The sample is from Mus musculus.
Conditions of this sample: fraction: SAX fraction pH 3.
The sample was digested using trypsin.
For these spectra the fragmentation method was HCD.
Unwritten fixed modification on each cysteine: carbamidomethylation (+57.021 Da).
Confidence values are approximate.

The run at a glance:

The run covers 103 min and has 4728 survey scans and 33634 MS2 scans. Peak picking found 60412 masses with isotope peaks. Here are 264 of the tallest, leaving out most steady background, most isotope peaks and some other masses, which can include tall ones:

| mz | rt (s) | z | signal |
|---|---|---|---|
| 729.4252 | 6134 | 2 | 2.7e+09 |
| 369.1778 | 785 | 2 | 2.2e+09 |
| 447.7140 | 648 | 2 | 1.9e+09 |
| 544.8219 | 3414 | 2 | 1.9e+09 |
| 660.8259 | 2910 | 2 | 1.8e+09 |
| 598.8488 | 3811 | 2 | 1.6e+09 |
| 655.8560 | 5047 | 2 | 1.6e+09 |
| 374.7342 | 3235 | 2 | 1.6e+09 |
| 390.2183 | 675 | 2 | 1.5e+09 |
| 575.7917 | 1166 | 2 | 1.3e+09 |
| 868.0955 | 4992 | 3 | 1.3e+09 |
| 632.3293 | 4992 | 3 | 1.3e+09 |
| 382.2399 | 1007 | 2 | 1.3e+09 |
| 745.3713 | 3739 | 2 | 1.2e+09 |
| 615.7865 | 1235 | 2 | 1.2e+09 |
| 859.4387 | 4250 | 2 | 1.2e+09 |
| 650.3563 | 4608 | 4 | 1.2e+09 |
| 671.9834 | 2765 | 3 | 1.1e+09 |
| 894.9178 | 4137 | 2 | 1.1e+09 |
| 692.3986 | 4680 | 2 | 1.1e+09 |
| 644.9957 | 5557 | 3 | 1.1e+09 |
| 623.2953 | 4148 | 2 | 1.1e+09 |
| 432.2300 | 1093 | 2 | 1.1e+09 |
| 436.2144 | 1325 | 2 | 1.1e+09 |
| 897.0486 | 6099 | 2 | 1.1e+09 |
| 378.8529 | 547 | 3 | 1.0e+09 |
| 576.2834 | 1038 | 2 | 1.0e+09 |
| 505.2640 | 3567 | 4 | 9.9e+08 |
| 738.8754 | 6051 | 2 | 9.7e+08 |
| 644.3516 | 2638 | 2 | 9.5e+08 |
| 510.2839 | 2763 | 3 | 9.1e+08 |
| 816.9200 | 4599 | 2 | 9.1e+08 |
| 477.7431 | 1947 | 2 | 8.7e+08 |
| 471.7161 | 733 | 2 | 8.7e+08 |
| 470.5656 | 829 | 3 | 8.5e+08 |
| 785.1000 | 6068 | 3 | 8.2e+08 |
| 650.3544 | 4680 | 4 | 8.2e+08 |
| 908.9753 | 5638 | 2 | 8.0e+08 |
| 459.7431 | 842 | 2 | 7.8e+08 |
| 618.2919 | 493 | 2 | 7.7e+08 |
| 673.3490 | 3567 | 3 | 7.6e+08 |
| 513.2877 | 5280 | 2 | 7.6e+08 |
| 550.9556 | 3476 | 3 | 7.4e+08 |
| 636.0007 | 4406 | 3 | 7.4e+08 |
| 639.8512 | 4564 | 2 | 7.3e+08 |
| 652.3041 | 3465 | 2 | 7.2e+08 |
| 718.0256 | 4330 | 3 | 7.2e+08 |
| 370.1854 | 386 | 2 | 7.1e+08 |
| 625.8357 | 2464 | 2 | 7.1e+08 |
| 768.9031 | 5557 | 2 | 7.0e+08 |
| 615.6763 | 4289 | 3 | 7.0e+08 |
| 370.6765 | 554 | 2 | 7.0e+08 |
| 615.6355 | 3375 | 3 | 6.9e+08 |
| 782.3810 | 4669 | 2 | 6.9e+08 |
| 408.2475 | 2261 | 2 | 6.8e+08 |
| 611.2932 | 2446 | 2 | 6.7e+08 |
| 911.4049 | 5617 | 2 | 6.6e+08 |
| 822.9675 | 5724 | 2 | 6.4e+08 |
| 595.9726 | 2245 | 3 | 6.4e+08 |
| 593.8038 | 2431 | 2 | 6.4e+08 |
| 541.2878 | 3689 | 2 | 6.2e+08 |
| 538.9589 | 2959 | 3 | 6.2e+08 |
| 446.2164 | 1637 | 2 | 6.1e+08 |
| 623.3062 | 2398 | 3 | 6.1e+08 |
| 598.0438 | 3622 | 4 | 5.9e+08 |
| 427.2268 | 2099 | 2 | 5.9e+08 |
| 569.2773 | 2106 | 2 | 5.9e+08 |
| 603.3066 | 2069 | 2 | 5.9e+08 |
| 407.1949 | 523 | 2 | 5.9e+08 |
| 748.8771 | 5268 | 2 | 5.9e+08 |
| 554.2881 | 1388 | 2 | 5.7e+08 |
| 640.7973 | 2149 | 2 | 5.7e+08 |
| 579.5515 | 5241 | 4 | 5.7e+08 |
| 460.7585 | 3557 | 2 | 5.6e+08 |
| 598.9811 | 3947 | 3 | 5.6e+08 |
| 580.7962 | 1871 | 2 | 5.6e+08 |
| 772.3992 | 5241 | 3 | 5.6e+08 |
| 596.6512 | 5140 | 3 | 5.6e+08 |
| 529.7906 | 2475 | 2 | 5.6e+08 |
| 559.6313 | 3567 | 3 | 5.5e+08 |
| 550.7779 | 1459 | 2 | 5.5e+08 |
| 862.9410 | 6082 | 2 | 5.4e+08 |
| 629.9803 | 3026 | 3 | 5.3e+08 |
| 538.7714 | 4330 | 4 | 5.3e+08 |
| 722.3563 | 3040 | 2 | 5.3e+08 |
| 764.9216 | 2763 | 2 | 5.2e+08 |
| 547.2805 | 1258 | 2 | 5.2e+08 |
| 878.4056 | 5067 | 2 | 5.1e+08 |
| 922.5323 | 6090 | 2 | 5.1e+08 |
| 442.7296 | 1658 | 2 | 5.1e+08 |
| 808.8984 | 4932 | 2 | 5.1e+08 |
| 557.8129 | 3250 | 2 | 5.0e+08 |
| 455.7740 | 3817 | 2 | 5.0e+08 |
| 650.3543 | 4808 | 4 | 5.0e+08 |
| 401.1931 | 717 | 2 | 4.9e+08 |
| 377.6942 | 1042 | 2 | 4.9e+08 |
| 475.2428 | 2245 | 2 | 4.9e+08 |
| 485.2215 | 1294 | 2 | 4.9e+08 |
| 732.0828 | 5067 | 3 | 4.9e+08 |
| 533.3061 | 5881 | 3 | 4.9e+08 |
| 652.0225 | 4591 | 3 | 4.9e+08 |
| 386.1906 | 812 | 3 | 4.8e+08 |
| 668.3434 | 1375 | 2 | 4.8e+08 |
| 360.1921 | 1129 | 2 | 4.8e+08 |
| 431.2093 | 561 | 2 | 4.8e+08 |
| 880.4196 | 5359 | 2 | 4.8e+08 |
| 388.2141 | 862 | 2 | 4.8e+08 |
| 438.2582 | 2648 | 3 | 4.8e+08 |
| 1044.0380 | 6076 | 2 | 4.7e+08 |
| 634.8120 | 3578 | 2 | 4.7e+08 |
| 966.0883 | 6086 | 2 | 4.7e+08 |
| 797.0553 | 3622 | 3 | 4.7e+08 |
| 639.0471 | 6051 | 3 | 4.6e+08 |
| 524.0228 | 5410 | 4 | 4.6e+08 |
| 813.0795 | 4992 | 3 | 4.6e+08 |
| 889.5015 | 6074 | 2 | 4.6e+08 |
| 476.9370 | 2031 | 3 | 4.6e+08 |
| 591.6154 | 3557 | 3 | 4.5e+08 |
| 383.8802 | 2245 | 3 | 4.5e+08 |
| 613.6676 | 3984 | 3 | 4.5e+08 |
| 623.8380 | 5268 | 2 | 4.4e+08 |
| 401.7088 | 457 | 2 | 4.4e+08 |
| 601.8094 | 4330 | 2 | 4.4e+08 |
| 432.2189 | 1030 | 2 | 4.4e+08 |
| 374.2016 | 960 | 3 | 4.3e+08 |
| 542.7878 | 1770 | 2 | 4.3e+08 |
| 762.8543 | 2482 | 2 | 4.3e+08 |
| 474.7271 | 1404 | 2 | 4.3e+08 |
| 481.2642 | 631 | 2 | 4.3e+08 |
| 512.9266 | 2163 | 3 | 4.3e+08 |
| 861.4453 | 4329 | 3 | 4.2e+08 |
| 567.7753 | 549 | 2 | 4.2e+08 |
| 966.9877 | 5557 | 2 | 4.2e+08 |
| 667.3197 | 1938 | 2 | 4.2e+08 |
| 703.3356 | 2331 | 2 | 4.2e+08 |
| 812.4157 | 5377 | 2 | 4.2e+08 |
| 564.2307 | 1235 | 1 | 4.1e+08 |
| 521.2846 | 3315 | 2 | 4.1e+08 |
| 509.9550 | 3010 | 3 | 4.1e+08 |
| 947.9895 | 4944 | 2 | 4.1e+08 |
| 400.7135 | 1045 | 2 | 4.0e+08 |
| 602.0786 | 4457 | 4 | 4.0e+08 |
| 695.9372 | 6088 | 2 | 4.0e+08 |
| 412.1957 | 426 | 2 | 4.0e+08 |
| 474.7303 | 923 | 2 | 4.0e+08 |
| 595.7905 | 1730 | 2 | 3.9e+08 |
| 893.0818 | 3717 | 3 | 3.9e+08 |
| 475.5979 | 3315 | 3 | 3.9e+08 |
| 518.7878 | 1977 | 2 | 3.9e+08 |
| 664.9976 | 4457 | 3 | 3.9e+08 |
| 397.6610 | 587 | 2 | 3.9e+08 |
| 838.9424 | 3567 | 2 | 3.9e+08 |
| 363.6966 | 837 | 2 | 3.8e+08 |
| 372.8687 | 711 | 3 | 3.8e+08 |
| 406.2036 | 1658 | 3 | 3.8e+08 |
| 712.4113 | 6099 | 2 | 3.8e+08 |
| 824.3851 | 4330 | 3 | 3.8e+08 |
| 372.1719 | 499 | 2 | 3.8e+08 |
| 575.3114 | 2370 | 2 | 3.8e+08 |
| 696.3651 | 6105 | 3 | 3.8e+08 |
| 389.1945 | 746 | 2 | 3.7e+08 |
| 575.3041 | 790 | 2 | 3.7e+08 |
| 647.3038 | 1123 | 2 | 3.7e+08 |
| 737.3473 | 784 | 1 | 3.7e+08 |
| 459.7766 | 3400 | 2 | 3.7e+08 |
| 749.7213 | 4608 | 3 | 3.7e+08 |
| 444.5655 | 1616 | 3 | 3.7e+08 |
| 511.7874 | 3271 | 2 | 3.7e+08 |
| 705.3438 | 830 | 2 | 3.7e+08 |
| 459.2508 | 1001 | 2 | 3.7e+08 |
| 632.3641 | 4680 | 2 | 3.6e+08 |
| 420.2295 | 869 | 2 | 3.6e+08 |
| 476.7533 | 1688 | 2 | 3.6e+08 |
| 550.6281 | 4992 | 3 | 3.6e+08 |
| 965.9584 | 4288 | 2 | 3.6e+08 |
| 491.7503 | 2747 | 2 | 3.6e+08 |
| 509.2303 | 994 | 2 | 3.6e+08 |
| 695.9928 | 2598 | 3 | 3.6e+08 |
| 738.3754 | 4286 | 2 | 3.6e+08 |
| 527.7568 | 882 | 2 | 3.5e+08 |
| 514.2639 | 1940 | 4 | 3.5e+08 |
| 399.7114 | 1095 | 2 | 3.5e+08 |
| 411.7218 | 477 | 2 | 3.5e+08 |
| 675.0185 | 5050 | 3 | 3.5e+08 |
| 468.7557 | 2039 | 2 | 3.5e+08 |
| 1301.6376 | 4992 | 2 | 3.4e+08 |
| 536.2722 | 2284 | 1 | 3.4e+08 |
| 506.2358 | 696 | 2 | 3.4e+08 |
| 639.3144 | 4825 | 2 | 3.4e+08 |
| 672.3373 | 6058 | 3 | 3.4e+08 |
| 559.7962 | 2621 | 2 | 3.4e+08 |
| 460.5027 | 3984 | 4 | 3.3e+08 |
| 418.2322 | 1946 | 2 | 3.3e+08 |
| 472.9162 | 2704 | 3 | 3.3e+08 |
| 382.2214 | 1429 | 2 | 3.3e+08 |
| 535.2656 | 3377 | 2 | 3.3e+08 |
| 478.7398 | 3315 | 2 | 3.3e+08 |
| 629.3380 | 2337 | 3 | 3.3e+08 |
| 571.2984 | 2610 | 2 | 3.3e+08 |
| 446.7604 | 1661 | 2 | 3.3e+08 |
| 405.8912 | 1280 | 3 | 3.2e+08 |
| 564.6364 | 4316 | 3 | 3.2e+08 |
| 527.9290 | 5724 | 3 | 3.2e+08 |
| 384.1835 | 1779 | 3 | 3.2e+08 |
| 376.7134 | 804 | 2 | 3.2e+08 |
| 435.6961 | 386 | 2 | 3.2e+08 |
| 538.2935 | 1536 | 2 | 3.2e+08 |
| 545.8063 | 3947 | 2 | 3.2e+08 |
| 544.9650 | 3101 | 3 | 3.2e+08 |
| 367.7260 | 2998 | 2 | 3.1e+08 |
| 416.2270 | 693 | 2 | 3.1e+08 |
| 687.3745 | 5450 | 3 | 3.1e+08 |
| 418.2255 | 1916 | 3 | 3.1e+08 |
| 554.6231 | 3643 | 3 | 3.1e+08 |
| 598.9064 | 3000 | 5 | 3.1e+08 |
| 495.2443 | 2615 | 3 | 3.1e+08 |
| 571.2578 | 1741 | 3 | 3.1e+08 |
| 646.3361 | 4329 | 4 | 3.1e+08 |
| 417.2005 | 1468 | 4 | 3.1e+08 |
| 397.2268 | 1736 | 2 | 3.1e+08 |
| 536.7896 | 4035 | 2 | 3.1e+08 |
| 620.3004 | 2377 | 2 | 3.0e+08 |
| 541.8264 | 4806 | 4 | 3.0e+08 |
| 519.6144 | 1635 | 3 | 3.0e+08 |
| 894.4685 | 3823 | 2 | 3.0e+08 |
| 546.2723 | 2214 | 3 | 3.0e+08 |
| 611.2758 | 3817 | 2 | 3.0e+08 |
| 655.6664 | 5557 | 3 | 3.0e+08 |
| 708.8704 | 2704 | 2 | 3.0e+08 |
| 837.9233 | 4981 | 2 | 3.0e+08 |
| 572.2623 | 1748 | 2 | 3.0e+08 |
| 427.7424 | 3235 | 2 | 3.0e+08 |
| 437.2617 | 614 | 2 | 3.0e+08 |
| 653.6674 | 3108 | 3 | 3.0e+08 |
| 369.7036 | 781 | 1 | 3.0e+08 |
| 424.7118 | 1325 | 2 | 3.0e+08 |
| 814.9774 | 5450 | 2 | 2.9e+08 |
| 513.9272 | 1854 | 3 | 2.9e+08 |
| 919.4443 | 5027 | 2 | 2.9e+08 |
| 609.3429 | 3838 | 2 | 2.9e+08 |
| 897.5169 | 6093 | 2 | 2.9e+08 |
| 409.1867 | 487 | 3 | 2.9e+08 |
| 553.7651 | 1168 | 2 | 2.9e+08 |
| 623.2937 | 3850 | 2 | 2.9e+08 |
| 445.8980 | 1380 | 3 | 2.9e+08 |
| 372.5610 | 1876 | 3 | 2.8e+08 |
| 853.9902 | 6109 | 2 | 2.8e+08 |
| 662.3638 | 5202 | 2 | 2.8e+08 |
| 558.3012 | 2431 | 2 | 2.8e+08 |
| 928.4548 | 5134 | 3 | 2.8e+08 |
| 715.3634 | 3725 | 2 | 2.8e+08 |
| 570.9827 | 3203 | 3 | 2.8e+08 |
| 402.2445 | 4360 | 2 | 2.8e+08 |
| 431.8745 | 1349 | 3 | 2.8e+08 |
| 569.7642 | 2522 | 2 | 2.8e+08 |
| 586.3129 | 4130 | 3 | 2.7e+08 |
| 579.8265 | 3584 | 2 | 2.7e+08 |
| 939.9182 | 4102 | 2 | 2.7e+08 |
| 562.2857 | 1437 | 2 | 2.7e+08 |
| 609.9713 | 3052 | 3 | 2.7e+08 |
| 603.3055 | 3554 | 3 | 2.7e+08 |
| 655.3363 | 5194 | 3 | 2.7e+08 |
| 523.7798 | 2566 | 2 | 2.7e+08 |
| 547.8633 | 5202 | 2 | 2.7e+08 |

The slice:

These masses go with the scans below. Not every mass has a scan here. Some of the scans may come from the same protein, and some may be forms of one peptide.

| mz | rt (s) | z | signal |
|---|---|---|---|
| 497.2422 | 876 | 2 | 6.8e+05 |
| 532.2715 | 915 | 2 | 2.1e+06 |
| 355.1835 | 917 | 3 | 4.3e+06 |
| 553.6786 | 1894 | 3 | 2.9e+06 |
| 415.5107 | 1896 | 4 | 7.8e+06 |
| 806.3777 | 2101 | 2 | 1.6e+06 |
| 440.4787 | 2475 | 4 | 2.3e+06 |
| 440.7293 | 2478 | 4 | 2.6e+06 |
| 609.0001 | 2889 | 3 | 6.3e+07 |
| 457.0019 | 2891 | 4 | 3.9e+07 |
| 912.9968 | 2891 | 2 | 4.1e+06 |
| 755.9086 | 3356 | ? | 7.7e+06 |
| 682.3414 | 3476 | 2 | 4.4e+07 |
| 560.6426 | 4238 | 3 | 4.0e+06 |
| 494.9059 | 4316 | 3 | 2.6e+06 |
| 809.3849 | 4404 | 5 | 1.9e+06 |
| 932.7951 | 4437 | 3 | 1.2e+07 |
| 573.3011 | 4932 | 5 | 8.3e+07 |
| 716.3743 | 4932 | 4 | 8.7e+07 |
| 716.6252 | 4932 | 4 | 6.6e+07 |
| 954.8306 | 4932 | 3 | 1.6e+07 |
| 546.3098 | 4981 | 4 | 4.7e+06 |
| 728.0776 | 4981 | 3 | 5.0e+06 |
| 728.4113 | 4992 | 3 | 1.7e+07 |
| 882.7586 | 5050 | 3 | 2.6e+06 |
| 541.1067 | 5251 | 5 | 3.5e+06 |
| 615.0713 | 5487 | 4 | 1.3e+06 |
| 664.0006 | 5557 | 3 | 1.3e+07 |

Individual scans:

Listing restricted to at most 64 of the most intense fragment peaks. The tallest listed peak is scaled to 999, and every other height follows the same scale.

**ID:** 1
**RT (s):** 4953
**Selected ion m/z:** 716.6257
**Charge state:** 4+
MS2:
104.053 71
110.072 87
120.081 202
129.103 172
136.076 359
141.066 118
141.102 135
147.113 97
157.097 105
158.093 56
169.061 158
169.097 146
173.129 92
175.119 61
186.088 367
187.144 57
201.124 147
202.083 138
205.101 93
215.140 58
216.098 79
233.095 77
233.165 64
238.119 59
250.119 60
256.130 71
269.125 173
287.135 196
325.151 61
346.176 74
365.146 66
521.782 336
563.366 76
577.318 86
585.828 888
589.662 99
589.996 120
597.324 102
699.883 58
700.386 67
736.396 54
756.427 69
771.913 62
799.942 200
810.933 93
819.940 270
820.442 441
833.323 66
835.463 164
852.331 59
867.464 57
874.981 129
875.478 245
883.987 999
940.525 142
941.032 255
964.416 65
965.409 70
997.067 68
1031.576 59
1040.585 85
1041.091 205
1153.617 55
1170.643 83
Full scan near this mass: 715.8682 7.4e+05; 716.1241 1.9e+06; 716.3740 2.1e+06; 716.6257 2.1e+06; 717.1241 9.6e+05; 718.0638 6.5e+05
Best hit: ANTMSNYSLLPASLLDHRQGEFLRK isolated at M+2 (confidence 0.98)
Marked peaks:
- imm M, 104.053
- imm H, 110.072
- imm F, 120.081
- y1-H2O, 129.103
- imm Y, 136.076
- internal PA-CO, 141.102
- y1, 147.113
- a2, 158.093
- b2-NH3, 169.061
- internal PA, 169.097
- internal SL-CO, 173.129
- b2, 186.088
- internal SL, 201.124
- internal SN, 202.083
- internal TM-CO, 205.101
- internal NT, 216.098
- internal TM, 233.095
- internal PAS-H2O, 238.119
- internal PAS, 256.130
- b3-H2O, 269.125
- b3, 287.135
- internal SNY, 365.146
- y4, 563.366
- y9-NH3++, 577.318
- y9++, 585.828
- y15+++, 589.662
- y15+++ iso1, 589.996
- internal PASLLD, 597.324
- y11++, 699.883
- y11++ iso1, 700.386
- y12++, 756.427
- y13++, 799.942
- y14++, 835.463
- y15-H2O++, 874.981
- y15-NH3++, 875.478
- y15++, 883.987
- y16++, 940.525
- y16++ iso1, 941.032
- b9-H2O, 964.416
- b9-NH3, 965.409
- y17++, 997.067
- y18-H2O++, 1031.576
- y18++, 1040.585
- y18++ iso1, 1041.091
- y9-NH3, 1153.617
- y9, 1170.643

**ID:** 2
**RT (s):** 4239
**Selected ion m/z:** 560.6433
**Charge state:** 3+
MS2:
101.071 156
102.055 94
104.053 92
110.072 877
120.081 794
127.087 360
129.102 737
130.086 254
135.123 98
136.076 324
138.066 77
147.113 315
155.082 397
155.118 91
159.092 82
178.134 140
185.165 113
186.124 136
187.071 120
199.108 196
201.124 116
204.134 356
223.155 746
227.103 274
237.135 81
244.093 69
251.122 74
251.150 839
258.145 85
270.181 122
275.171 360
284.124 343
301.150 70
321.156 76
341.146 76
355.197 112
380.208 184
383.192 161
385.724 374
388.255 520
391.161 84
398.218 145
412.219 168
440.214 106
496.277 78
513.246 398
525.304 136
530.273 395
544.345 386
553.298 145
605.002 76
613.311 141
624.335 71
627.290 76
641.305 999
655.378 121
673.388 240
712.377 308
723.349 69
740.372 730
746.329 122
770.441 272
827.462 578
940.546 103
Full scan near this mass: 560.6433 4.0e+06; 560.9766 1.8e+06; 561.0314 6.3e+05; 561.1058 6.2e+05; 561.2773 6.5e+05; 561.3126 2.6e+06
Best hit: HIFDQVIGPEGVLAGK (confidence 0.99)
Marked peaks:
- imm Q, 101.071
- imm E, 102.055
- imm H, 110.072
- imm F, 120.081
- internal GP-CO, 127.087
- y1-H2O, 129.102
- y1-NH3, 130.086
- y1, 147.113
- internal GP, 155.082
- y2-H2O, 186.124
- internal EG, 187.071
- internal PE-CO, 199.108
- y2, 204.134
- a2, 223.155
- internal PE, 227.103
- internal DQ, 244.093
- b2, 251.150
- y3-NH3, 258.145
- internal VIG, 270.181
- y3, 275.171
- internal GPE, 284.124
- b5++, 321.156
- internal GPEG, 341.146
- b3-H2O, 380.208
- internal PEGV, 383.192
- y8++, 385.724
- y4, 388.255
- internal FDQ, 391.161
- b3, 398.218
- internal PEGVL, 496.277
- b4, 513.246
- y6, 544.345
- a5, 613.311
- b5, 641.305
- y7-H2O, 655.378
- y7, 673.388
- a6, 712.377
- b6-NH3, 723.349
- b6, 740.372
- y8, 770.441
- y9, 827.462
- y10, 940.546

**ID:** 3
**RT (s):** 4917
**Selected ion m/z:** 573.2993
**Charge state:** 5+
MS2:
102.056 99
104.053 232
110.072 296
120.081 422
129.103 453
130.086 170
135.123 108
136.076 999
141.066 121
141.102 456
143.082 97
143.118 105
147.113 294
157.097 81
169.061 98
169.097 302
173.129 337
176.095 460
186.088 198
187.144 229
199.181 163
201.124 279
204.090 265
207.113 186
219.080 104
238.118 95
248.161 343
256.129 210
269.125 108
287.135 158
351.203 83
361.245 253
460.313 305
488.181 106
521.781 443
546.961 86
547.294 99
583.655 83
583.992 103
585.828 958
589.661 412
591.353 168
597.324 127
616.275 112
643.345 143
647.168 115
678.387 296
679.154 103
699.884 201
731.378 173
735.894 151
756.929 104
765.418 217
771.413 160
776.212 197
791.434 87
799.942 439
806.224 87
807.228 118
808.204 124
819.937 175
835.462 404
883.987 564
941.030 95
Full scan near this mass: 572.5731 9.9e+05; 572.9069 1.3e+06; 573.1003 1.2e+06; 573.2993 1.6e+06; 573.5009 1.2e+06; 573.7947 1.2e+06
Best hit: ANTMSNYSLLPASLLDHRQGEFLRK isolated at M+1 (confidence 0.60); else ANTMSN(+0.98)YSLLPASLLDHRQGEFLRK (confidence 0.30)
A deamidated peptide is hard to tell from a heavier isotope of the unmodified one.
Marked peaks for the leading candidate:
- imm E, 102.056
- imm M, 104.053
- imm H, 110.072
- imm F, 120.081
- y1-H2O, 129.103
- y1-NH3, 130.086
- imm Y, 136.076
- internal PA-CO, 141.102
- y1, 147.113
- b2-NH3, 169.061
- internal PA, 169.097
- internal SL-CO, 173.129
- b2, 186.088
- internal SL, 201.124
- internal MS, 219.080
- internal PAS-H2O, 238.118
- internal PAS, 256.129
- b3-H2O, 269.125
- b3, 287.135
- b5-NH3, 488.181
- y9++, 585.828
- y15+++, 589.661
- internal PASLLD, 597.324
- y10++, 643.345
- y11++, 699.884
- y13-NH3++, 791.434
- y13++, 799.942
- y14++, 835.462
- y15++, 883.987

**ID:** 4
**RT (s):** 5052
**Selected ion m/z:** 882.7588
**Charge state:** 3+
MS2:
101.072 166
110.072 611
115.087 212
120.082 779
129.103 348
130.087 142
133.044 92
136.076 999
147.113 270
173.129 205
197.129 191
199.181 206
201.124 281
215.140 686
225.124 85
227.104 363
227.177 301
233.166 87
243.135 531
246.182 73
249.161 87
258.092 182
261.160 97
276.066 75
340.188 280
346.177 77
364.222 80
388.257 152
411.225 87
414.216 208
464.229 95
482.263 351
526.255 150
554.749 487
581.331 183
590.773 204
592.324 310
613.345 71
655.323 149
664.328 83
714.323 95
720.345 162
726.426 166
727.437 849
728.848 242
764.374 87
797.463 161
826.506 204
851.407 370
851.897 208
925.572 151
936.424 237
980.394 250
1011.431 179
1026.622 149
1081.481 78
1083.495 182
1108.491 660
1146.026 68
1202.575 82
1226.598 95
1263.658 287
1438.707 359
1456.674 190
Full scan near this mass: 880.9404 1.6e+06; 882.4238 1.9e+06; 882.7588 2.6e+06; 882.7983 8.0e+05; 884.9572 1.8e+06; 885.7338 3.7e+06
Best hit: EILFYDRILCDVPCSGDGTMRK isolated at M+1 (confidence 0.90)
Marked peaks:
- imm F, 120.082
- y1-H2O, 129.103
- y1-NH3, 130.087
- imm C(cam), 133.044
- imm Y, 136.076
- y1, 147.113
- a2, 215.140
- b2-H2O, 225.124
- b2, 243.135
- y10++, 554.749
- y5, 592.324
- y7, 764.374
- y8, 851.407
- y9, 1011.431
- y10, 1108.491
- b11, 1438.707

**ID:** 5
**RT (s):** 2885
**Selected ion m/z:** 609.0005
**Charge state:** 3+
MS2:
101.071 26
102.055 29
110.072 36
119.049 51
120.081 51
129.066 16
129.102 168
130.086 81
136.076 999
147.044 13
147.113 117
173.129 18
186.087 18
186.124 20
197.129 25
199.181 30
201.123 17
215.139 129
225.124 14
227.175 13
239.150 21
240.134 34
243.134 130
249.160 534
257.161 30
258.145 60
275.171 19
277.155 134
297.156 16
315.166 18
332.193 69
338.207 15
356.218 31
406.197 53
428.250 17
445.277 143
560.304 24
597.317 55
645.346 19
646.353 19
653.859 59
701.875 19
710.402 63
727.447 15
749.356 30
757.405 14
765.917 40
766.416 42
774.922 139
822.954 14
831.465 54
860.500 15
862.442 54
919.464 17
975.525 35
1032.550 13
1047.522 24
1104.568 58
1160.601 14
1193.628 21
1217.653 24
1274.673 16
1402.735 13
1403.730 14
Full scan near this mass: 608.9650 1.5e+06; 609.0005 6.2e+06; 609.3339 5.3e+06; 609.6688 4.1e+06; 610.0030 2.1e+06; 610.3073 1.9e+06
Best hit: YLELLGYRKEDLGQK (confidence 0.99)
Marked peaks:
- imm Q, 101.071
- imm E, 102.055
- y1-H2O, 129.102
- y1-NH3, 130.086
- imm Y, 136.076
- y1, 147.113
- internal GQ, 186.087
- internal LL-CO, 199.181
- internal LE-CO, 215.139
- internal LE-H2O, 225.124
- internal LL, 227.175
- internal LE, 243.134
- a2, 249.160
- y2-H2O, 257.161
- y2-NH3, 258.145
- y2, 275.171
- b2, 277.155
- y3-NH3, 315.166
- y3, 332.193
- internal LEL-H2O, 338.207
- internal LEL, 356.218
- b3, 406.197
- y4-NH3, 428.250
- y4, 445.277
- y5, 560.304
- y10++, 597.317
- y11-NH3++, 645.346
- y11++, 653.859
- y12++, 710.402
- y13-H2O++, 765.917
- y13-NH3++, 766.416
- y13++, 774.922
- y14-NH3++, 822.954
- y14++, 831.465
- y10, 1193.628

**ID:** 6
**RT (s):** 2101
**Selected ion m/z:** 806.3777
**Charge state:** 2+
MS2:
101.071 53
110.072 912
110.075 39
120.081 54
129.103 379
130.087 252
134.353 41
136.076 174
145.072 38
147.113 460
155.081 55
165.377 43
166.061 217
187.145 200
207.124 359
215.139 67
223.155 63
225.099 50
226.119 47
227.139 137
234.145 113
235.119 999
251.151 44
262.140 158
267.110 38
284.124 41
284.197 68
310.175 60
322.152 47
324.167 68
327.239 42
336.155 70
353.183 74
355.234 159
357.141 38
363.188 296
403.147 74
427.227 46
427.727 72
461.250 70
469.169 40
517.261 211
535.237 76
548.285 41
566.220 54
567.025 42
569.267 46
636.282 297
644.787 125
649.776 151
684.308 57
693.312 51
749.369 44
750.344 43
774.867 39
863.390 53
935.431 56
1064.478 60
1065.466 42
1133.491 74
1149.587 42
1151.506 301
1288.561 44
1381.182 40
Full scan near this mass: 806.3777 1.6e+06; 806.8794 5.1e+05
Best hit: (+42.01)-ALPHSEDAITGDTDK (confidence 0.99)
Marked peaks:
- imm H, 110.072
- y1-H2O, 129.103
- y1-NH3, 130.087
- y1, 147.113
- internal IT-CO, 187.145
- internal PH-CO, 207.124
- internal IT, 215.139
- internal HS, 225.099
- b2, 227.139
- internal PH, 235.119
- y2, 262.140
- internal PHS, 322.152
- y3, 363.188
- internal SEDA, 403.147
- b4, 461.250
- internal HSED, 469.169
- y5, 535.237
- b5, 548.285
- internal PHSED, 566.220
- y6, 636.282
- y12++, 644.787
- y13-H2O++, 684.308
- y13++, 693.312
- y7, 749.369
- b8, 863.390
- y9, 935.431
- y10, 1064.478
- y11-H2O, 1133.491
- y11, 1151.506
- y12, 1288.561

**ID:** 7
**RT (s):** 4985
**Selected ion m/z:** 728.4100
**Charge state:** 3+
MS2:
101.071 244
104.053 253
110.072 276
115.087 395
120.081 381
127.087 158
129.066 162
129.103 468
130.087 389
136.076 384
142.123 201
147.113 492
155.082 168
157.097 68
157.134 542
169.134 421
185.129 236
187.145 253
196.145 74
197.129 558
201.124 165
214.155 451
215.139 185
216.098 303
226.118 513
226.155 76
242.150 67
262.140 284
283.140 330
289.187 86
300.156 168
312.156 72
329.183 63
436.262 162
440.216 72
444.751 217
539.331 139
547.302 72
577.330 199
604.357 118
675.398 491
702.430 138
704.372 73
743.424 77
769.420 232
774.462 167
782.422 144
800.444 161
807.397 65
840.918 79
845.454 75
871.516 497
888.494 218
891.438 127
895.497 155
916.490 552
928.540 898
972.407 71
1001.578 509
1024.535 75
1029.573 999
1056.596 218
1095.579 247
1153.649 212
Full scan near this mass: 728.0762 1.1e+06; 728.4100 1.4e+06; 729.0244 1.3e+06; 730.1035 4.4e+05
Best hit: ALDLAREFLPQGPVAMRVAK isolated at M+1 (confidence 0.99)
Marked peaks:
- imm Q, 101.071
- imm M, 104.053
- imm F, 120.081
- internal GP-CO, 127.087
- y1-H2O, 129.103
- y1-NH3, 130.087
- y1, 147.113
- internal GP, 155.082
- a2, 157.134
- internal PV-CO, 169.134
- b2, 185.129
- internal PV, 197.129
- y2-NH3, 201.124
- internal PQ, 226.118
- internal PQG, 283.140
- b3, 300.156
- y8++, 436.262
- y11++, 577.330
- y5, 604.357
- y6, 675.398
- b7, 769.420
- y7, 774.462
- y8, 871.516
- a8, 888.494
- b8, 916.490
- y9, 928.540
- a9, 1001.578
- b9, 1029.573
- y10, 1056.596
- y11, 1153.649

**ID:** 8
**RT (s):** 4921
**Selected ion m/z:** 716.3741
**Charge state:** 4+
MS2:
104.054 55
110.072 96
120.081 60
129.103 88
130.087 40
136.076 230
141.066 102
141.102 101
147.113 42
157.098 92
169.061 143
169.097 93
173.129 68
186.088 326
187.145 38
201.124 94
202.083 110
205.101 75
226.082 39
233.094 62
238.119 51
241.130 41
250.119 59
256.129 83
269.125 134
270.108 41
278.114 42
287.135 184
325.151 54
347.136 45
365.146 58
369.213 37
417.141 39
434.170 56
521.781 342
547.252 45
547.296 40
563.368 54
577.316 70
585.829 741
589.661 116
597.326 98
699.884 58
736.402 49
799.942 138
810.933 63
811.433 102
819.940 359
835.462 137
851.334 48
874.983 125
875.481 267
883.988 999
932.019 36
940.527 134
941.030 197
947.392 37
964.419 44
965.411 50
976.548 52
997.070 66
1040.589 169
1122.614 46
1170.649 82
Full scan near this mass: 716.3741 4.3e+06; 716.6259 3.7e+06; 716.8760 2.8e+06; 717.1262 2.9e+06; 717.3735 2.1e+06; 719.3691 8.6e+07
Best hit: ANTMSNYSLLPASLLDHRQGEFLRK isolated at M+1 (confidence 0.99)
Marked peaks:
- imm M, 104.054
- imm H, 110.072
- imm F, 120.081
- y1-H2O, 129.103
- y1-NH3, 130.087
- imm Y, 136.076
- internal PA-CO, 141.102
- y1, 147.113
- b2-NH3, 169.061
- internal PA, 169.097
- internal SL-CO, 173.129
- b2, 186.088
- internal SL, 201.124
- internal SN, 202.083
- internal TM-CO, 205.101
- internal TM, 233.094
- internal PAS-H2O, 238.119
- internal NY-CO, 250.119
- internal PAS, 256.129
- b3-H2O, 269.125
- b3-NH3, 270.108
- internal NY, 278.114
- b3, 287.135
- internal NTM, 347.136
- internal SNY, 365.146
- internal LPAS, 369.213
- internal NTMS, 434.170
- y4, 563.368
- y9-NH3++, 577.316
- y9++, 585.829
- y15+++, 589.661
- internal PASLLD, 597.326
- y11++, 699.884
- y13++, 799.942
- y14++, 835.462
- b8-H2O, 851.334
- y15-H2O++, 874.983
- y15-NH3++, 875.481
- y15++, 883.988
- y16-NH3++, 932.019
- y16++, 940.527
- y16++ iso1, 941.030
- b9-H2O, 964.419
- b9-NH3, 965.411
- y17++, 997.070
- y18++, 1040.589
- y9, 1170.649

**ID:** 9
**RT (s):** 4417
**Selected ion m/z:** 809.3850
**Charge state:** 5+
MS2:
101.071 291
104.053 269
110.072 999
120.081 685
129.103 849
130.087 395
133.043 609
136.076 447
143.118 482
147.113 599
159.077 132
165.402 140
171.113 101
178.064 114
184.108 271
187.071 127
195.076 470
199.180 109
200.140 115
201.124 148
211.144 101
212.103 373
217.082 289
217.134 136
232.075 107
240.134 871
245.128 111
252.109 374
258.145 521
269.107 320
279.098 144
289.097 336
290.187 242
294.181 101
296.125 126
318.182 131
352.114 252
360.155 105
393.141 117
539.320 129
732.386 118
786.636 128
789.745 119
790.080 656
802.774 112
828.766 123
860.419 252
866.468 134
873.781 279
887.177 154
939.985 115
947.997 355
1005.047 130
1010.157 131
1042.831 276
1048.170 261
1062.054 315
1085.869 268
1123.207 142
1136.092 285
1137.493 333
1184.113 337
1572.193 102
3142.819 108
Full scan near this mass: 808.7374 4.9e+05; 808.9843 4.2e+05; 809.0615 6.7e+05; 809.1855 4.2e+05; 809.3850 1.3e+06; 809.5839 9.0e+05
Best hit: NPTDACQLNYDMHNPFDICAASYRPIYRGKPVEK isolated at M+2 (confidence 0.55)
Marked peaks:
- imm Q, 101.071
- imm M, 104.053
- imm H, 110.072
- imm F, 120.081
- y1-H2O, 129.103
- y1-NH3, 130.087
- imm C(cam), 133.043
- imm Y, 136.076
- y1, 147.113
- a2, 184.108
- b2-NH3, 195.076
- b2, 212.103
- y2-H2O, 258.145
- b3-NH3, 296.125
- internal PFD, 360.155
- internal NYD, 393.141
- y20+++, 789.745
- y20+++ iso1, 790.080
- y16++, 947.997
- y18++, 1062.054
- y20++, 1184.113

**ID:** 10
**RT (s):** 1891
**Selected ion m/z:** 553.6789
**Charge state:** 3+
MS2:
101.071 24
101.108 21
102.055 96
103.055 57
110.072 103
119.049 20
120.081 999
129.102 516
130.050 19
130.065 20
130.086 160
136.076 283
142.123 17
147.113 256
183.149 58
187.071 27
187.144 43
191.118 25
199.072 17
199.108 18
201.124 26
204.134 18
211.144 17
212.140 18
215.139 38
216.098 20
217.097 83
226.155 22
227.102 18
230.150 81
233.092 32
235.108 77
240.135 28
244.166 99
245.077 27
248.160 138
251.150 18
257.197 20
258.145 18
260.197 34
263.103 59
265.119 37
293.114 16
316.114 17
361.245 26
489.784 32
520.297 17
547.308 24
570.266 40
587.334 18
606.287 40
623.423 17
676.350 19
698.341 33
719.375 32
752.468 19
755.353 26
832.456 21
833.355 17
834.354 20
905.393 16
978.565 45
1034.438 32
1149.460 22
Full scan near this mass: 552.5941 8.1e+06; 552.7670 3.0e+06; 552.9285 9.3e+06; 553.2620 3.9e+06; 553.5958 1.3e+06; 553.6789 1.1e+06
Best hit: ITKKPIPEEHLILK (confidence 0.99)
Marked peaks:
- imm K, 101.108
- imm E, 102.055
- imm H, 110.072
- y1-H2O, 129.102
- y1-NH3, 130.086
- y1, 147.113
- y3++, 187.144
- b2, 215.139
- y2, 260.197
- y8++, 489.784
- b10++, 587.334
- y5, 623.423
- y6, 752.468
- y8, 978.565

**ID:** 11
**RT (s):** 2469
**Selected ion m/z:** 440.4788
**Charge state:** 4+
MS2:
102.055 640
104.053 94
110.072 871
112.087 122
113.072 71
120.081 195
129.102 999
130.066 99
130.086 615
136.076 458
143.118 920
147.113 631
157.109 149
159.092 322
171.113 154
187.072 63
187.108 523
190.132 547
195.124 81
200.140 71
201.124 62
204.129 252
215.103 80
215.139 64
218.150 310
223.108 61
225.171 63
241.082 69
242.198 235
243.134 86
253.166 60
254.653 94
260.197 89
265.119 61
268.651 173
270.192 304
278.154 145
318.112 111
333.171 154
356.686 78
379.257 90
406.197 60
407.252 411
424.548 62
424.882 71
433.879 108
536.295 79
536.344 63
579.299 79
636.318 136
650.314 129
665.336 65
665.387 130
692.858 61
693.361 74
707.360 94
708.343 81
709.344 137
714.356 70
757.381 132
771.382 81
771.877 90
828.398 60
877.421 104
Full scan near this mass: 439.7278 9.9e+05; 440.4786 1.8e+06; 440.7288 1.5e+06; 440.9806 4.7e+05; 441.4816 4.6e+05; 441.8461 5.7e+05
Best hit: RLHEEYWRELEAK (confidence 0.99)
Marked peaks:
- imm E, 102.055
- imm H, 110.072
- imm R-NH3, 112.087
- y1-H2O, 129.102
- y1-NH3, 130.086
- imm Y, 136.076
- y1, 147.113
- imm W, 159.092
- b3-H2O++, 195.124
- y2-H2O, 200.140
- y2-NH3, 201.124
- b3++, 204.129
- internal EL-CO, 215.139
- y2, 218.150
- a2, 242.198
- internal EL, 243.134
- b2-NH3, 253.166
- b4++, 268.651
- b2, 270.192
- b5++, 333.171
- a3, 379.257
- b3, 407.252
- b9+++, 433.879
- b4, 536.295
- b9++, 650.314
- b5, 665.336
- b11++, 771.382
- b11++ iso1, 771.877
- b6, 828.398

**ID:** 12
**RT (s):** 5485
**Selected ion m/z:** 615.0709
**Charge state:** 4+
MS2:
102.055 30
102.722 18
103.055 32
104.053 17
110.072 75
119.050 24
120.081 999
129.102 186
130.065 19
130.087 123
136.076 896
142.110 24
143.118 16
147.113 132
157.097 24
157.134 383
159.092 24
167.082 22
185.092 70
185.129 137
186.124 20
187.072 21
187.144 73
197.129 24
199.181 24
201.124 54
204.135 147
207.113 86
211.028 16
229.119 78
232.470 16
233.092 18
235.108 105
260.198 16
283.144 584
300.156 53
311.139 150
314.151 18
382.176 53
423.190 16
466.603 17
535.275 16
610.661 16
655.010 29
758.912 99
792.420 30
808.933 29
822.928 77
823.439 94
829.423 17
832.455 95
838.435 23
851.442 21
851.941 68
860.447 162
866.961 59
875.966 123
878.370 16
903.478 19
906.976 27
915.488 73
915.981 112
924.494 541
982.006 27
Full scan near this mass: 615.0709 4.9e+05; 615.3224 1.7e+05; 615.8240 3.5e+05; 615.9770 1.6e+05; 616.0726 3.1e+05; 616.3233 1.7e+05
Best hit: FYALDPSFPRMNLLTRTTEGK (confidence 0.99)
Marked peaks:
- imm E, 102.055
- imm M, 104.053
- imm F, 120.081
- y1-H2O, 129.102
- y1-NH3, 130.087
- imm Y, 136.076
- y1, 147.113
- internal PS-CO, 157.097
- internal AL-CO, 157.134
- internal PS-H2O, 167.082
- internal PS, 185.092
- internal AL, 185.129
- y2-H2O, 186.124
- internal EG, 187.072
- internal LD-CO, 201.124
- y2, 204.135
- internal YA-CO, 207.113
- internal LD, 229.119
- internal YA, 235.108
- a2, 283.144
- internal ALD, 300.156
- b2, 311.139
- b3, 382.176
- y5, 535.275
- y17+++, 655.010
- y13++, 758.912
- y7, 792.420
- y14-H2O++, 823.439
- y14++, 832.455
- y15-H2O++, 866.961
- y15++, 875.966
- y16-H2O++, 915.488
- y16-NH3++, 915.981
- y16++, 924.494
- y17++, 982.006

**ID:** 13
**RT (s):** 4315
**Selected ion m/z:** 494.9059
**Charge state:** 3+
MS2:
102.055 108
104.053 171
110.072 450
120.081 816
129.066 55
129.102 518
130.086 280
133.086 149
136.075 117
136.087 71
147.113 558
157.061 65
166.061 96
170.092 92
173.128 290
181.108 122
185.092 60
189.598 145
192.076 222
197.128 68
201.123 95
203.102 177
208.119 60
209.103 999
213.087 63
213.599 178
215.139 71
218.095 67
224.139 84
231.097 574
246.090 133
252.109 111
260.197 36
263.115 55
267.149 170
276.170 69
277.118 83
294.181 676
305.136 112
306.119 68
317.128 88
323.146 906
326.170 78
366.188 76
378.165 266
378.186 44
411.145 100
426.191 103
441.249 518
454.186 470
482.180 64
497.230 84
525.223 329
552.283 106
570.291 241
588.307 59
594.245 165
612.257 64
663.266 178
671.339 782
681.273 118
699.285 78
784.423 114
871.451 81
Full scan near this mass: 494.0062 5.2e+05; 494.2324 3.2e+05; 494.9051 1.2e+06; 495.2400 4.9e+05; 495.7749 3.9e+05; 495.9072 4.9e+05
Best hit: AHNMASSLTEFFK (confidence 0.99)
Marked peaks:
- imm E, 102.055
- imm M, 104.053
- imm H, 110.072
- imm F, 120.081
- y1-H2O, 129.102
- y1-NH3, 130.086
- y1, 147.113
- internal SL-CO, 173.128
- a2, 181.108
- internal LT-H2O, 197.128
- internal SL, 201.123
- internal TE-CO, 203.102
- b2, 209.103
- internal TE-H2O, 213.087
- internal LT, 215.139
- internal NM-CO, 218.095
- internal TE, 231.097
- internal NM, 246.090
- internal HN, 252.109
- b5++, 263.115
- y2-H2O, 276.170
- internal EF, 277.118
- y2, 294.181
- b3-H2O, 305.136
- b3-NH3, 306.119
- internal NMA, 317.128
- b3, 323.146
- internal TEF, 378.165
- a4, 426.191
- y3, 441.249
- b4, 454.186
- a5, 497.230
- b5, 525.223
- y4-H2O, 552.283
- y4, 570.291
- b6-H2O, 594.245
- b6, 612.257
- y5, 671.339
- b7-H2O, 681.273
- b7, 699.285
- y6, 784.423
- y7, 871.451

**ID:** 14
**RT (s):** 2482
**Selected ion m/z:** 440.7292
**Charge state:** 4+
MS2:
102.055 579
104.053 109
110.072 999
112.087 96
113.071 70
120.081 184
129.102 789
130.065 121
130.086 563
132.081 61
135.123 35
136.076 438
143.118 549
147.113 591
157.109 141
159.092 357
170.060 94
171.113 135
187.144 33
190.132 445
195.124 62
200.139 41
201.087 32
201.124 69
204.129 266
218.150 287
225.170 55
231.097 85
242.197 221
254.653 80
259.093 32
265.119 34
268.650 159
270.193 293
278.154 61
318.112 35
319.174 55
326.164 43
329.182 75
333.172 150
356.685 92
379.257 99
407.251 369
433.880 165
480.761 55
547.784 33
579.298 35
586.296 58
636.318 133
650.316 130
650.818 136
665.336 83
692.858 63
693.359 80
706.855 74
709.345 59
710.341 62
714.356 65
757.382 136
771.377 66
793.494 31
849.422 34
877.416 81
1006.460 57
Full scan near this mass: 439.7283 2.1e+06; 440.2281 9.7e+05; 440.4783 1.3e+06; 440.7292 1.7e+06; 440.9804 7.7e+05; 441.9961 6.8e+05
Best hit: RLHEEYWRELEAK isolated at M+1 (confidence 0.99)
Marked peaks:
- imm E, 102.055
- imm H, 110.072
- imm R-NH3, 112.087
- y1-H2O, 129.102
- y1-NH3, 130.086
- imm Y, 136.076
- y1, 147.113
- imm W, 159.092
- b3-H2O++, 195.124
- y2-H2O, 200.139
- internal EA, 201.087
- y2-NH3, 201.124
- b3++, 204.129
- y2, 218.150
- internal EE-CO, 231.097
- a2, 242.197
- internal EE, 259.093
- b4++, 268.650
- b2, 270.193
- y3-H2O, 329.182
- b5++, 333.172
- a3, 379.257
- b3, 407.251
- b9+++, 433.880
- y8++, 547.784
- b9++, 650.316
- b9++ iso1, 650.818
- b5, 665.336
- b10++, 706.855
- b11++, 771.377

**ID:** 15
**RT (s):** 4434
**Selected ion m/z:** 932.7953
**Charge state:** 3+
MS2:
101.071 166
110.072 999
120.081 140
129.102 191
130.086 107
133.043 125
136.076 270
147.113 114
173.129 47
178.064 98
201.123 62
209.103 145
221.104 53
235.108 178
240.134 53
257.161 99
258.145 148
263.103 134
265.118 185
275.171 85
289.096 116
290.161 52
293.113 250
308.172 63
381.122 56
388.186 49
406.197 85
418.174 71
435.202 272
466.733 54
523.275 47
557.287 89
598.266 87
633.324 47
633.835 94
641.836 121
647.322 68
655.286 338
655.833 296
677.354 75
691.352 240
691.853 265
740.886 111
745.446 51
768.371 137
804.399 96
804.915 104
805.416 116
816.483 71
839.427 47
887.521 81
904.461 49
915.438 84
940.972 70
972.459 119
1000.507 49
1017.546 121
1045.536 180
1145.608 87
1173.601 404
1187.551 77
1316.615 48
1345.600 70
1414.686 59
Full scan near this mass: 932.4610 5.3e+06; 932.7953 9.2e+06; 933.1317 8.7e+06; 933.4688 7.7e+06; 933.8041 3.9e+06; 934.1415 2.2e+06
Best hit: DFLNRSAQLQHAVQSQGFIGYCQK isolated at M+1 (confidence 0.99)
Marked peaks:
- imm Q, 101.071
- imm H, 110.072
- imm F, 120.081
- y1-H2O, 129.102
- y1-NH3, 130.086
- imm C(cam), 133.043
- imm Y, 136.076
- y1, 147.113
- internal HA, 209.103
- a2, 235.108
- y2-H2O, 257.161
- y2-NH3, 258.145
- b2, 263.103
- y2, 275.171
- internal CQ, 289.096
- internal HAV, 308.172
- internal GYC, 381.122
- y3-NH3, 418.174
- y3, 435.202
- b8++, 466.733
- b9++, 523.275
- y4, 598.266
- b11-NH3++, 647.322
- y5, 655.286
- b11++, 655.833
- b12++, 691.352
- b12++ iso1, 691.853
- b13++, 740.886
- y6, 768.371
- b7, 804.399
- b14++, 804.915
- b14++ iso1, 805.416
- b15-H2O++, 839.427
- y7, 915.438
- b17++, 940.972
- y8, 972.459
- a9, 1017.546
- b9, 1045.536
- a10, 1145.608
- b10, 1173.601
- y10, 1187.551
- b23-NH3++, 1316.615
- y12, 1414.686

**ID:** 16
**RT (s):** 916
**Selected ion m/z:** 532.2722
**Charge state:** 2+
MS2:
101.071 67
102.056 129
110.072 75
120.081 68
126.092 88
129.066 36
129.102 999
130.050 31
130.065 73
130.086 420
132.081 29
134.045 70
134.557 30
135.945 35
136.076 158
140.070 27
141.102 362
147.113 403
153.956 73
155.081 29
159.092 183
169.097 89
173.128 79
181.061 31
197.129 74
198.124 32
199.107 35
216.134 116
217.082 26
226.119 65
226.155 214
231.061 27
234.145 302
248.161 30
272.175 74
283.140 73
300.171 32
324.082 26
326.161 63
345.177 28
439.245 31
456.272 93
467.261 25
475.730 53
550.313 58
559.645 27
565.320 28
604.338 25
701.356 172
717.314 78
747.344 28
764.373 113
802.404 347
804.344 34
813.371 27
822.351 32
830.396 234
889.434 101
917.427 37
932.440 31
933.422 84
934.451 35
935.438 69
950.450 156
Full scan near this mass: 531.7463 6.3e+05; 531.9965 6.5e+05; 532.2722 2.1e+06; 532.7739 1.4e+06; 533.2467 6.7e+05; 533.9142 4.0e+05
Best hit: IWRMNESK (confidence 0.99)
Marked peaks:
- imm E, 102.056
- y1-H2O, 129.102
- y1-NH3, 130.086
- y1, 147.113
- imm W, 159.092
- y2-H2O, 216.134
- y2, 234.145
- a2, 272.175
- b2, 300.171
- y3-H2O, 345.177
- b3-NH3, 439.245
- b3, 456.272
- y7++, 475.730
- b5, 701.356
- y6-NH3, 747.344
- y6, 764.373
- a6, 802.404
- b6-NH3, 813.371
- b6, 830.396
- a7, 889.434
- b7, 917.427
- y7-H2O, 932.440
- y7-NH3, 933.422
- y7, 950.450

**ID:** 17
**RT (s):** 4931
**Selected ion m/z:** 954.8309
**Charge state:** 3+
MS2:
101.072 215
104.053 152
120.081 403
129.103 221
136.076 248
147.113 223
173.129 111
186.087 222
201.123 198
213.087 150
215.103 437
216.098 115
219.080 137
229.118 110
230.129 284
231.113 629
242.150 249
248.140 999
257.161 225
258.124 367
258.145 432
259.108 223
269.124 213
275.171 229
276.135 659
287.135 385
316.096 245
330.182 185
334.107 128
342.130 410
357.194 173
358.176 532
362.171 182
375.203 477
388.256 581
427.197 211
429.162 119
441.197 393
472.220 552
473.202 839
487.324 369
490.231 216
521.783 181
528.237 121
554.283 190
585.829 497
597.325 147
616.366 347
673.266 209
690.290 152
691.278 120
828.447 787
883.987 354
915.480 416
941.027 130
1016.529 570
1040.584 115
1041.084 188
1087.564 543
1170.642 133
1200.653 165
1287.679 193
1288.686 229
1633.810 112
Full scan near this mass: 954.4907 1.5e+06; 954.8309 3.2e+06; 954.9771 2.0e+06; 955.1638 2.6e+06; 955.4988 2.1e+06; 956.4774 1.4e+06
Best hit: ANTMSNYSLLPASLLDHRQGEFLRK isolated at M+1 (confidence 0.90)
Marked peaks:
- imm Q, 101.072
- imm M, 104.053
- imm F, 120.081
- y1-H2O, 129.103
- imm Y, 136.076
- y1, 147.113
- b2, 186.087
- b3-H2O, 269.124
- b3, 287.135
- y9++, 585.829
- y15++, 883.987
- y18++, 1040.584
- y18++ iso1, 1041.084
- y9, 1170.642

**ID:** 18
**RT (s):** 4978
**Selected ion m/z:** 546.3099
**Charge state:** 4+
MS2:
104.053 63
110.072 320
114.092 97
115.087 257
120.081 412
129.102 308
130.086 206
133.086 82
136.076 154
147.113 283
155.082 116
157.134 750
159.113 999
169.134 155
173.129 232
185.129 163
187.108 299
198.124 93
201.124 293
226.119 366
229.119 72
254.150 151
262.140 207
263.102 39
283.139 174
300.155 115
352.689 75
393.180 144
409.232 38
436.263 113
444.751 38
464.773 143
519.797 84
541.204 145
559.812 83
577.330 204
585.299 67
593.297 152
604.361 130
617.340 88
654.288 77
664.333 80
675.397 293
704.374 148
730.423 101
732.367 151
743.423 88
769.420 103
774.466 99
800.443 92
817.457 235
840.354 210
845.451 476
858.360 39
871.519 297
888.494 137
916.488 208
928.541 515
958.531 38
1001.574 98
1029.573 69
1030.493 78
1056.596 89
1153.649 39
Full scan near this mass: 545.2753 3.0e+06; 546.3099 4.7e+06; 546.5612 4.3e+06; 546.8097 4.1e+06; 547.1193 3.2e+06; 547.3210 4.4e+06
Best hit: ALDLAREFLPQGPVAMRVAK (confidence 0.99)
Marked peaks:
- imm M, 104.053
- imm F, 120.081
- y1-H2O, 129.102
- y1-NH3, 130.086
- y1, 147.113
- internal GP, 155.082
- a2, 157.134
- y3++, 159.113
- b2, 185.129
- internal PQ-CO, 198.124
- y2-NH3, 201.124
- internal PQ, 226.119
- internal LD, 229.119
- internal GPV, 254.150
- internal PQG, 283.139
- b3, 300.155
- y8++, 436.263
- y9++, 464.773
- y11++, 577.330
- y5, 604.361
- y6, 675.397
- b7, 769.420
- y7, 774.466
- y8, 871.519
- a8, 888.494
- b8, 916.488
- y9, 928.541
- a9, 1001.574
- b9, 1029.573
- y10, 1056.596
- y11, 1153.649

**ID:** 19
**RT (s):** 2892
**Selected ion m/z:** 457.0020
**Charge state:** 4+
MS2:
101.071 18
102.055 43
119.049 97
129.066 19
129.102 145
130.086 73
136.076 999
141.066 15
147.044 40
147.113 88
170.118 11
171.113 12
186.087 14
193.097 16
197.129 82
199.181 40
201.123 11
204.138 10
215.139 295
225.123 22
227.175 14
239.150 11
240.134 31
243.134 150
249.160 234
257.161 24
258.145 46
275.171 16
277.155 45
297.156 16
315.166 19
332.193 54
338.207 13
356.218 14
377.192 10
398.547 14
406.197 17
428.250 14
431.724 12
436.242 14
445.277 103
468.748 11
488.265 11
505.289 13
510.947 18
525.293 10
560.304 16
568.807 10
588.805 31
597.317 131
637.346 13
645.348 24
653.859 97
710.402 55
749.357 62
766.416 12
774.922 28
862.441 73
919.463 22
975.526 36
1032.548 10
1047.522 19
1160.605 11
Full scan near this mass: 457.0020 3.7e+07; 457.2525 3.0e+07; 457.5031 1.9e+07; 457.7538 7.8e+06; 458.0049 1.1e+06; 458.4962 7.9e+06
Same neutral mass as scan 5, in a different charge state and at about the same time. The peaks in common include scan 5's y2, y3, y4, y5, y10++, y11++, y12++ and y13++.
Best hit: YLELLGYRKEDLGQK (confidence 0.99)
Marked peaks:
- imm Q, 101.071
- imm E, 102.055
- y1-H2O, 129.102
- y1-NH3, 130.086
- imm Y, 136.076
- y1, 147.113
- internal LG, 171.113
- internal GQ, 186.087
- internal LL-CO, 199.181
- internal LE-CO, 215.139
- internal LE-H2O, 225.123
- internal LL, 227.175
- internal LE, 243.134
- a2, 249.160
- y2-H2O, 257.161
- y2-NH3, 258.145
- y2, 275.171
- b2, 277.155
- y3-NH3, 315.166
- y3, 332.193
- internal LEL-H2O, 338.207
- internal LEL, 356.218
- internal GYR, 377.192
- y10+++, 398.547
- b3, 406.197
- y4-NH3, 428.250
- y11+++, 436.242
- y4, 445.277
- internal GYRK, 505.289
- y5, 560.304
- y9++, 568.807
- y10-NH3++, 588.805
- y10++, 597.317
- y11-NH3++, 645.348
- y11++, 653.859
- y12++, 710.402
- y13-NH3++, 766.416
- y13++, 774.922

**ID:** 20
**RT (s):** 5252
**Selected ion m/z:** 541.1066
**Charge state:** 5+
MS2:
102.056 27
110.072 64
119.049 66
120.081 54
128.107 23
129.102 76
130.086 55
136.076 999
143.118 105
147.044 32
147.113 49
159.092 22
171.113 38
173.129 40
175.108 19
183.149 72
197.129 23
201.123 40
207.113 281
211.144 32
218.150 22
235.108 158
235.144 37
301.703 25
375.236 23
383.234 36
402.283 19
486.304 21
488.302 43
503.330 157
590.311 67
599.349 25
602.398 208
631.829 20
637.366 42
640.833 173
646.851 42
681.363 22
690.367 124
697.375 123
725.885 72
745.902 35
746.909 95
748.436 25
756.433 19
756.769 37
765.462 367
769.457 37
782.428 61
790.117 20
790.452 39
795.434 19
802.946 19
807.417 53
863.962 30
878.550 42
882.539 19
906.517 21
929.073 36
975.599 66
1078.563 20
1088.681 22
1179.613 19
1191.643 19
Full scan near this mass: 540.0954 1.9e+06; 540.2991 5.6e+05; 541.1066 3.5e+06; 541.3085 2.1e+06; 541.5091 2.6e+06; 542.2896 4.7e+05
Best hit: YAVTTGDHGIIRTLDLPIYVTRVK (confidence 0.99)
Marked peaks:
- imm H, 110.072
- y1-H2O, 129.102
- y1-NH3, 130.086
- imm Y, 136.076
- internal AV-CO, 143.118
- y1, 147.113
- internal AV, 171.113
- internal VT-CO, 173.129
- internal LP-CO, 183.149
- internal VT, 201.123
- a2, 207.113
- internal LP, 211.144
- b2, 235.108
- y5++, 301.703
- y6++, 383.234
- y3, 402.283
- y4-NH3, 486.304
- y8++, 488.302
- y4, 503.330
- y5, 602.398
- y6-NH3, 748.436
- y20+++, 756.433
- y20+++ iso1, 756.769
- y6, 765.462
- y21+++, 790.117
- y21+++ iso1, 790.452
- b15++, 807.417
- b16++, 863.962
- y7, 878.550
- y16++, 929.073
- y8, 975.599
- y9, 1088.681

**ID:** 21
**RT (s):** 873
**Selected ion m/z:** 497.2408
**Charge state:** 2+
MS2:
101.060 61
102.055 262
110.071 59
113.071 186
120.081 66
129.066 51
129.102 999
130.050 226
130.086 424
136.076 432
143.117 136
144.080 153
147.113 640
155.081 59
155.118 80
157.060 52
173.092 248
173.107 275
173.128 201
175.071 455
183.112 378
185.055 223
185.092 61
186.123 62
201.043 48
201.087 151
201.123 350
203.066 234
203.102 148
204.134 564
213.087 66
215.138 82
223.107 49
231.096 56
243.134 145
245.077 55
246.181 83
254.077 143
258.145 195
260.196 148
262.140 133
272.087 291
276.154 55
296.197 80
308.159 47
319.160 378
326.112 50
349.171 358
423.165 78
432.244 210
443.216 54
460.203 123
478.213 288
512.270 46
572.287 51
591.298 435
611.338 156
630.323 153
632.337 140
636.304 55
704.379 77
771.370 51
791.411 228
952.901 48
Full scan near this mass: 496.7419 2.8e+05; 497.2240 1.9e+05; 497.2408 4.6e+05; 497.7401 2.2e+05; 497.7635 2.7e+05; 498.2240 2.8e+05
Best hit: DSSLLESDK (confidence 0.99)
Marked peaks:
- imm E, 102.055
- y1-H2O, 129.102
- y1-NH3, 130.086
- y1, 147.113
- a2, 175.071
- b2-H2O, 185.055
- b2, 203.066
- y4-NH3++, 231.096
- y2, 262.140
- b3-H2O, 272.087
- y3, 349.171
- y4-H2O, 460.203
- y4, 478.213
- y5, 591.298
- y6, 704.379
- y7, 791.411

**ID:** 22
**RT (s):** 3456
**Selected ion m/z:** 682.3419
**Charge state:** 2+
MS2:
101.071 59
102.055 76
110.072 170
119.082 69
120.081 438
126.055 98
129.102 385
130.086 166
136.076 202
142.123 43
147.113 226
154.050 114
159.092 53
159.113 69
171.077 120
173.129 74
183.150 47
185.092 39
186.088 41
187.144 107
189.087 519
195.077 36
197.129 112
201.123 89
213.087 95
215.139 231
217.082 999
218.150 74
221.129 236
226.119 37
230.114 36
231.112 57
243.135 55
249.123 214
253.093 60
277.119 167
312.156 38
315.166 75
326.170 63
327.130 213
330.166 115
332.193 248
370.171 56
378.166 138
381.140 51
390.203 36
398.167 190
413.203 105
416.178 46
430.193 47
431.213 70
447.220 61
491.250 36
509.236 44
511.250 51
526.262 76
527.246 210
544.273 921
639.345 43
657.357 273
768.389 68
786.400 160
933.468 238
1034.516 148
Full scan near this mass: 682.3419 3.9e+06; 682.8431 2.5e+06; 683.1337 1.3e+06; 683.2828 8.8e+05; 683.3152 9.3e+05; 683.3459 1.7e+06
Best hit: SEITFELPDNAK (confidence 0.99)
Marked peaks:
- imm E, 102.055
- imm F, 120.081
- y1-H2O, 129.102
- y1-NH3, 130.086
- y1, 147.113
- internal PD-CO, 185.092
- internal NA, 186.088
- internal IT-CO, 187.144
- a2, 189.087
- internal IT-H2O, 197.129
- y2-NH3, 201.123
- internal PD, 213.087
- internal IT, 215.139
- b2, 217.082
- y2, 218.150
- internal TF-CO, 221.129
- internal TF-H2O, 231.112
- internal EI, 243.135
- internal TF, 249.123
- internal FE, 277.119
- b3-H2O, 312.156
- y3-NH3, 315.166
- internal LPD, 326.170
- internal PDN, 327.130
- b3, 330.166
- y3, 332.193
- internal TFE, 378.166
- internal FEL, 390.203
- internal PDNA, 398.167
- b4-H2O, 413.203
- y4-NH3, 430.193
- b4, 431.213
- y4, 447.220
- internal EITF, 491.250
- y5-H2O, 526.262
- y5-NH3, 527.246
- y5, 544.273
- y6-H2O, 639.345
- y6, 657.357
- y7-H2O, 768.389
- y7, 786.400
- y8, 933.468
- y9, 1034.516

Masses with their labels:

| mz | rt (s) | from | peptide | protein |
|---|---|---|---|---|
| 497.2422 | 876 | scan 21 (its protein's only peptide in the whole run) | DSSLLESDK | Nvl (rests on one peptide) |
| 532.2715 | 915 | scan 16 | IWRMNESK | Copa |
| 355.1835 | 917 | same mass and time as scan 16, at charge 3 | IWRMNESK | Copa |
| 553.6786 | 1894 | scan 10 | ITKKPIPEEHLILK | Sec31a |
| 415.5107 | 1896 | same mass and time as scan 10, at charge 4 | ITKKPIPEEHLILK | Sec31a |
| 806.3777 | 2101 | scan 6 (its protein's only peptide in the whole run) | (+42.01)-ALPHSEDAITGDTDK | a variant or close relative of Ank3 (rests on one peptide) |
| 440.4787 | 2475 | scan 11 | RLHEEYWRELEAK | Cracd |
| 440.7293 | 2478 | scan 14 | RLHEEYWRELEAK isolated at M+1 | Cracd |
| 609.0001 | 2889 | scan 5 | YLELLGYRKEDLGQK | Sec31a |
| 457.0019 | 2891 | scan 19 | YLELLGYRKEDLGQK | Sec31a |
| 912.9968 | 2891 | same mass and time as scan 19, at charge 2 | YLELLGYRKEDLGQK | Sec31a |
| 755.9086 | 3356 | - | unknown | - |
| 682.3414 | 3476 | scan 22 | SEITFELPDNAK | Tmed7 |
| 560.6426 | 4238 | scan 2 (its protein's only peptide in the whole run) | HIFDQVIGPEGVLAGK | Abcc3 (rests on one peptide) |
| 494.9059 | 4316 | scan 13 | AHNMASSLTEFFK | Gm12250 |
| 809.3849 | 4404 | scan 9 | NPTDACQLNYDMHNPFDICAASYRPIYRGKPVEK isolated at M+2 (uncertain) | Copa, if the peptide is right |
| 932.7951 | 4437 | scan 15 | DFLNRSAQLQHAVQSQGFIGYCQK isolated at M+1 | Sec31a |
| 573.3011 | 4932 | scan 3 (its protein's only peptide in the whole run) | ANTMSNYSLLPASLLDHRQGEFLRK isolated at M+1 (uncertain) | Sult2b1 (rests on one peptide) |
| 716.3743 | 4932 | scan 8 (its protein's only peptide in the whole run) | ANTMSNYSLLPASLLDHRQGEFLRK isolated at M+1 | Sult2b1 (rests on one peptide) |
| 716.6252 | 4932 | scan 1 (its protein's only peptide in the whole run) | ANTMSNYSLLPASLLDHRQGEFLRK isolated at M+2 | Sult2b1 (rests on one peptide) |
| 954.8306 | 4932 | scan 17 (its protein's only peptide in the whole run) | ANTMSNYSLLPASLLDHRQGEFLRK isolated at M+1 | Sult2b1 (rests on one peptide) |
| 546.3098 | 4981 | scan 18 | ALDLAREFLPQGPVAMRVAK | Auh |
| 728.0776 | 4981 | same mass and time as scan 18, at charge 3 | ALDLAREFLPQGPVAMRVAK | Auh |
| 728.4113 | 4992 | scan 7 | ALDLAREFLPQGPVAMRVAK isolated at M+1 | Auh |
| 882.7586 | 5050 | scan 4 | EILFYDRILCDVPCSGDGTMRK isolated at M+1 | Nsun2 |
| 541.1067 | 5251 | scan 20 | YAVTTGDHGIIRTLDLPIYVTRVK | Copa |
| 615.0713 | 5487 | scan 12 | FYALDPSFPRMNLLTRTTEGK | Nsun2 |
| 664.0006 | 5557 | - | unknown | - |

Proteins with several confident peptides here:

- Scans 4 and 12: 2 peptides of RNA cytosine C(5)-methyltransferase NSUN2 (Nsun2, Q1HFZ0). These scans cover residues 258-279 and 535-555 of its 757 residues.
- Scans 5, 10, 15 and 19: 3 peptides of Protein transport protein Sec31A (Sec31a, Q3UPL0). These scans cover residues 436-459, 488-502 and 1117-1130 of its 1230 residues.
- Scans 16 and 20: 2 peptides of Coatomer subunit alpha (Copa, Q8CIE6). These scans cover residues 231-238 and 551-574 of its 1224 residues. Scan 9 may belong here too.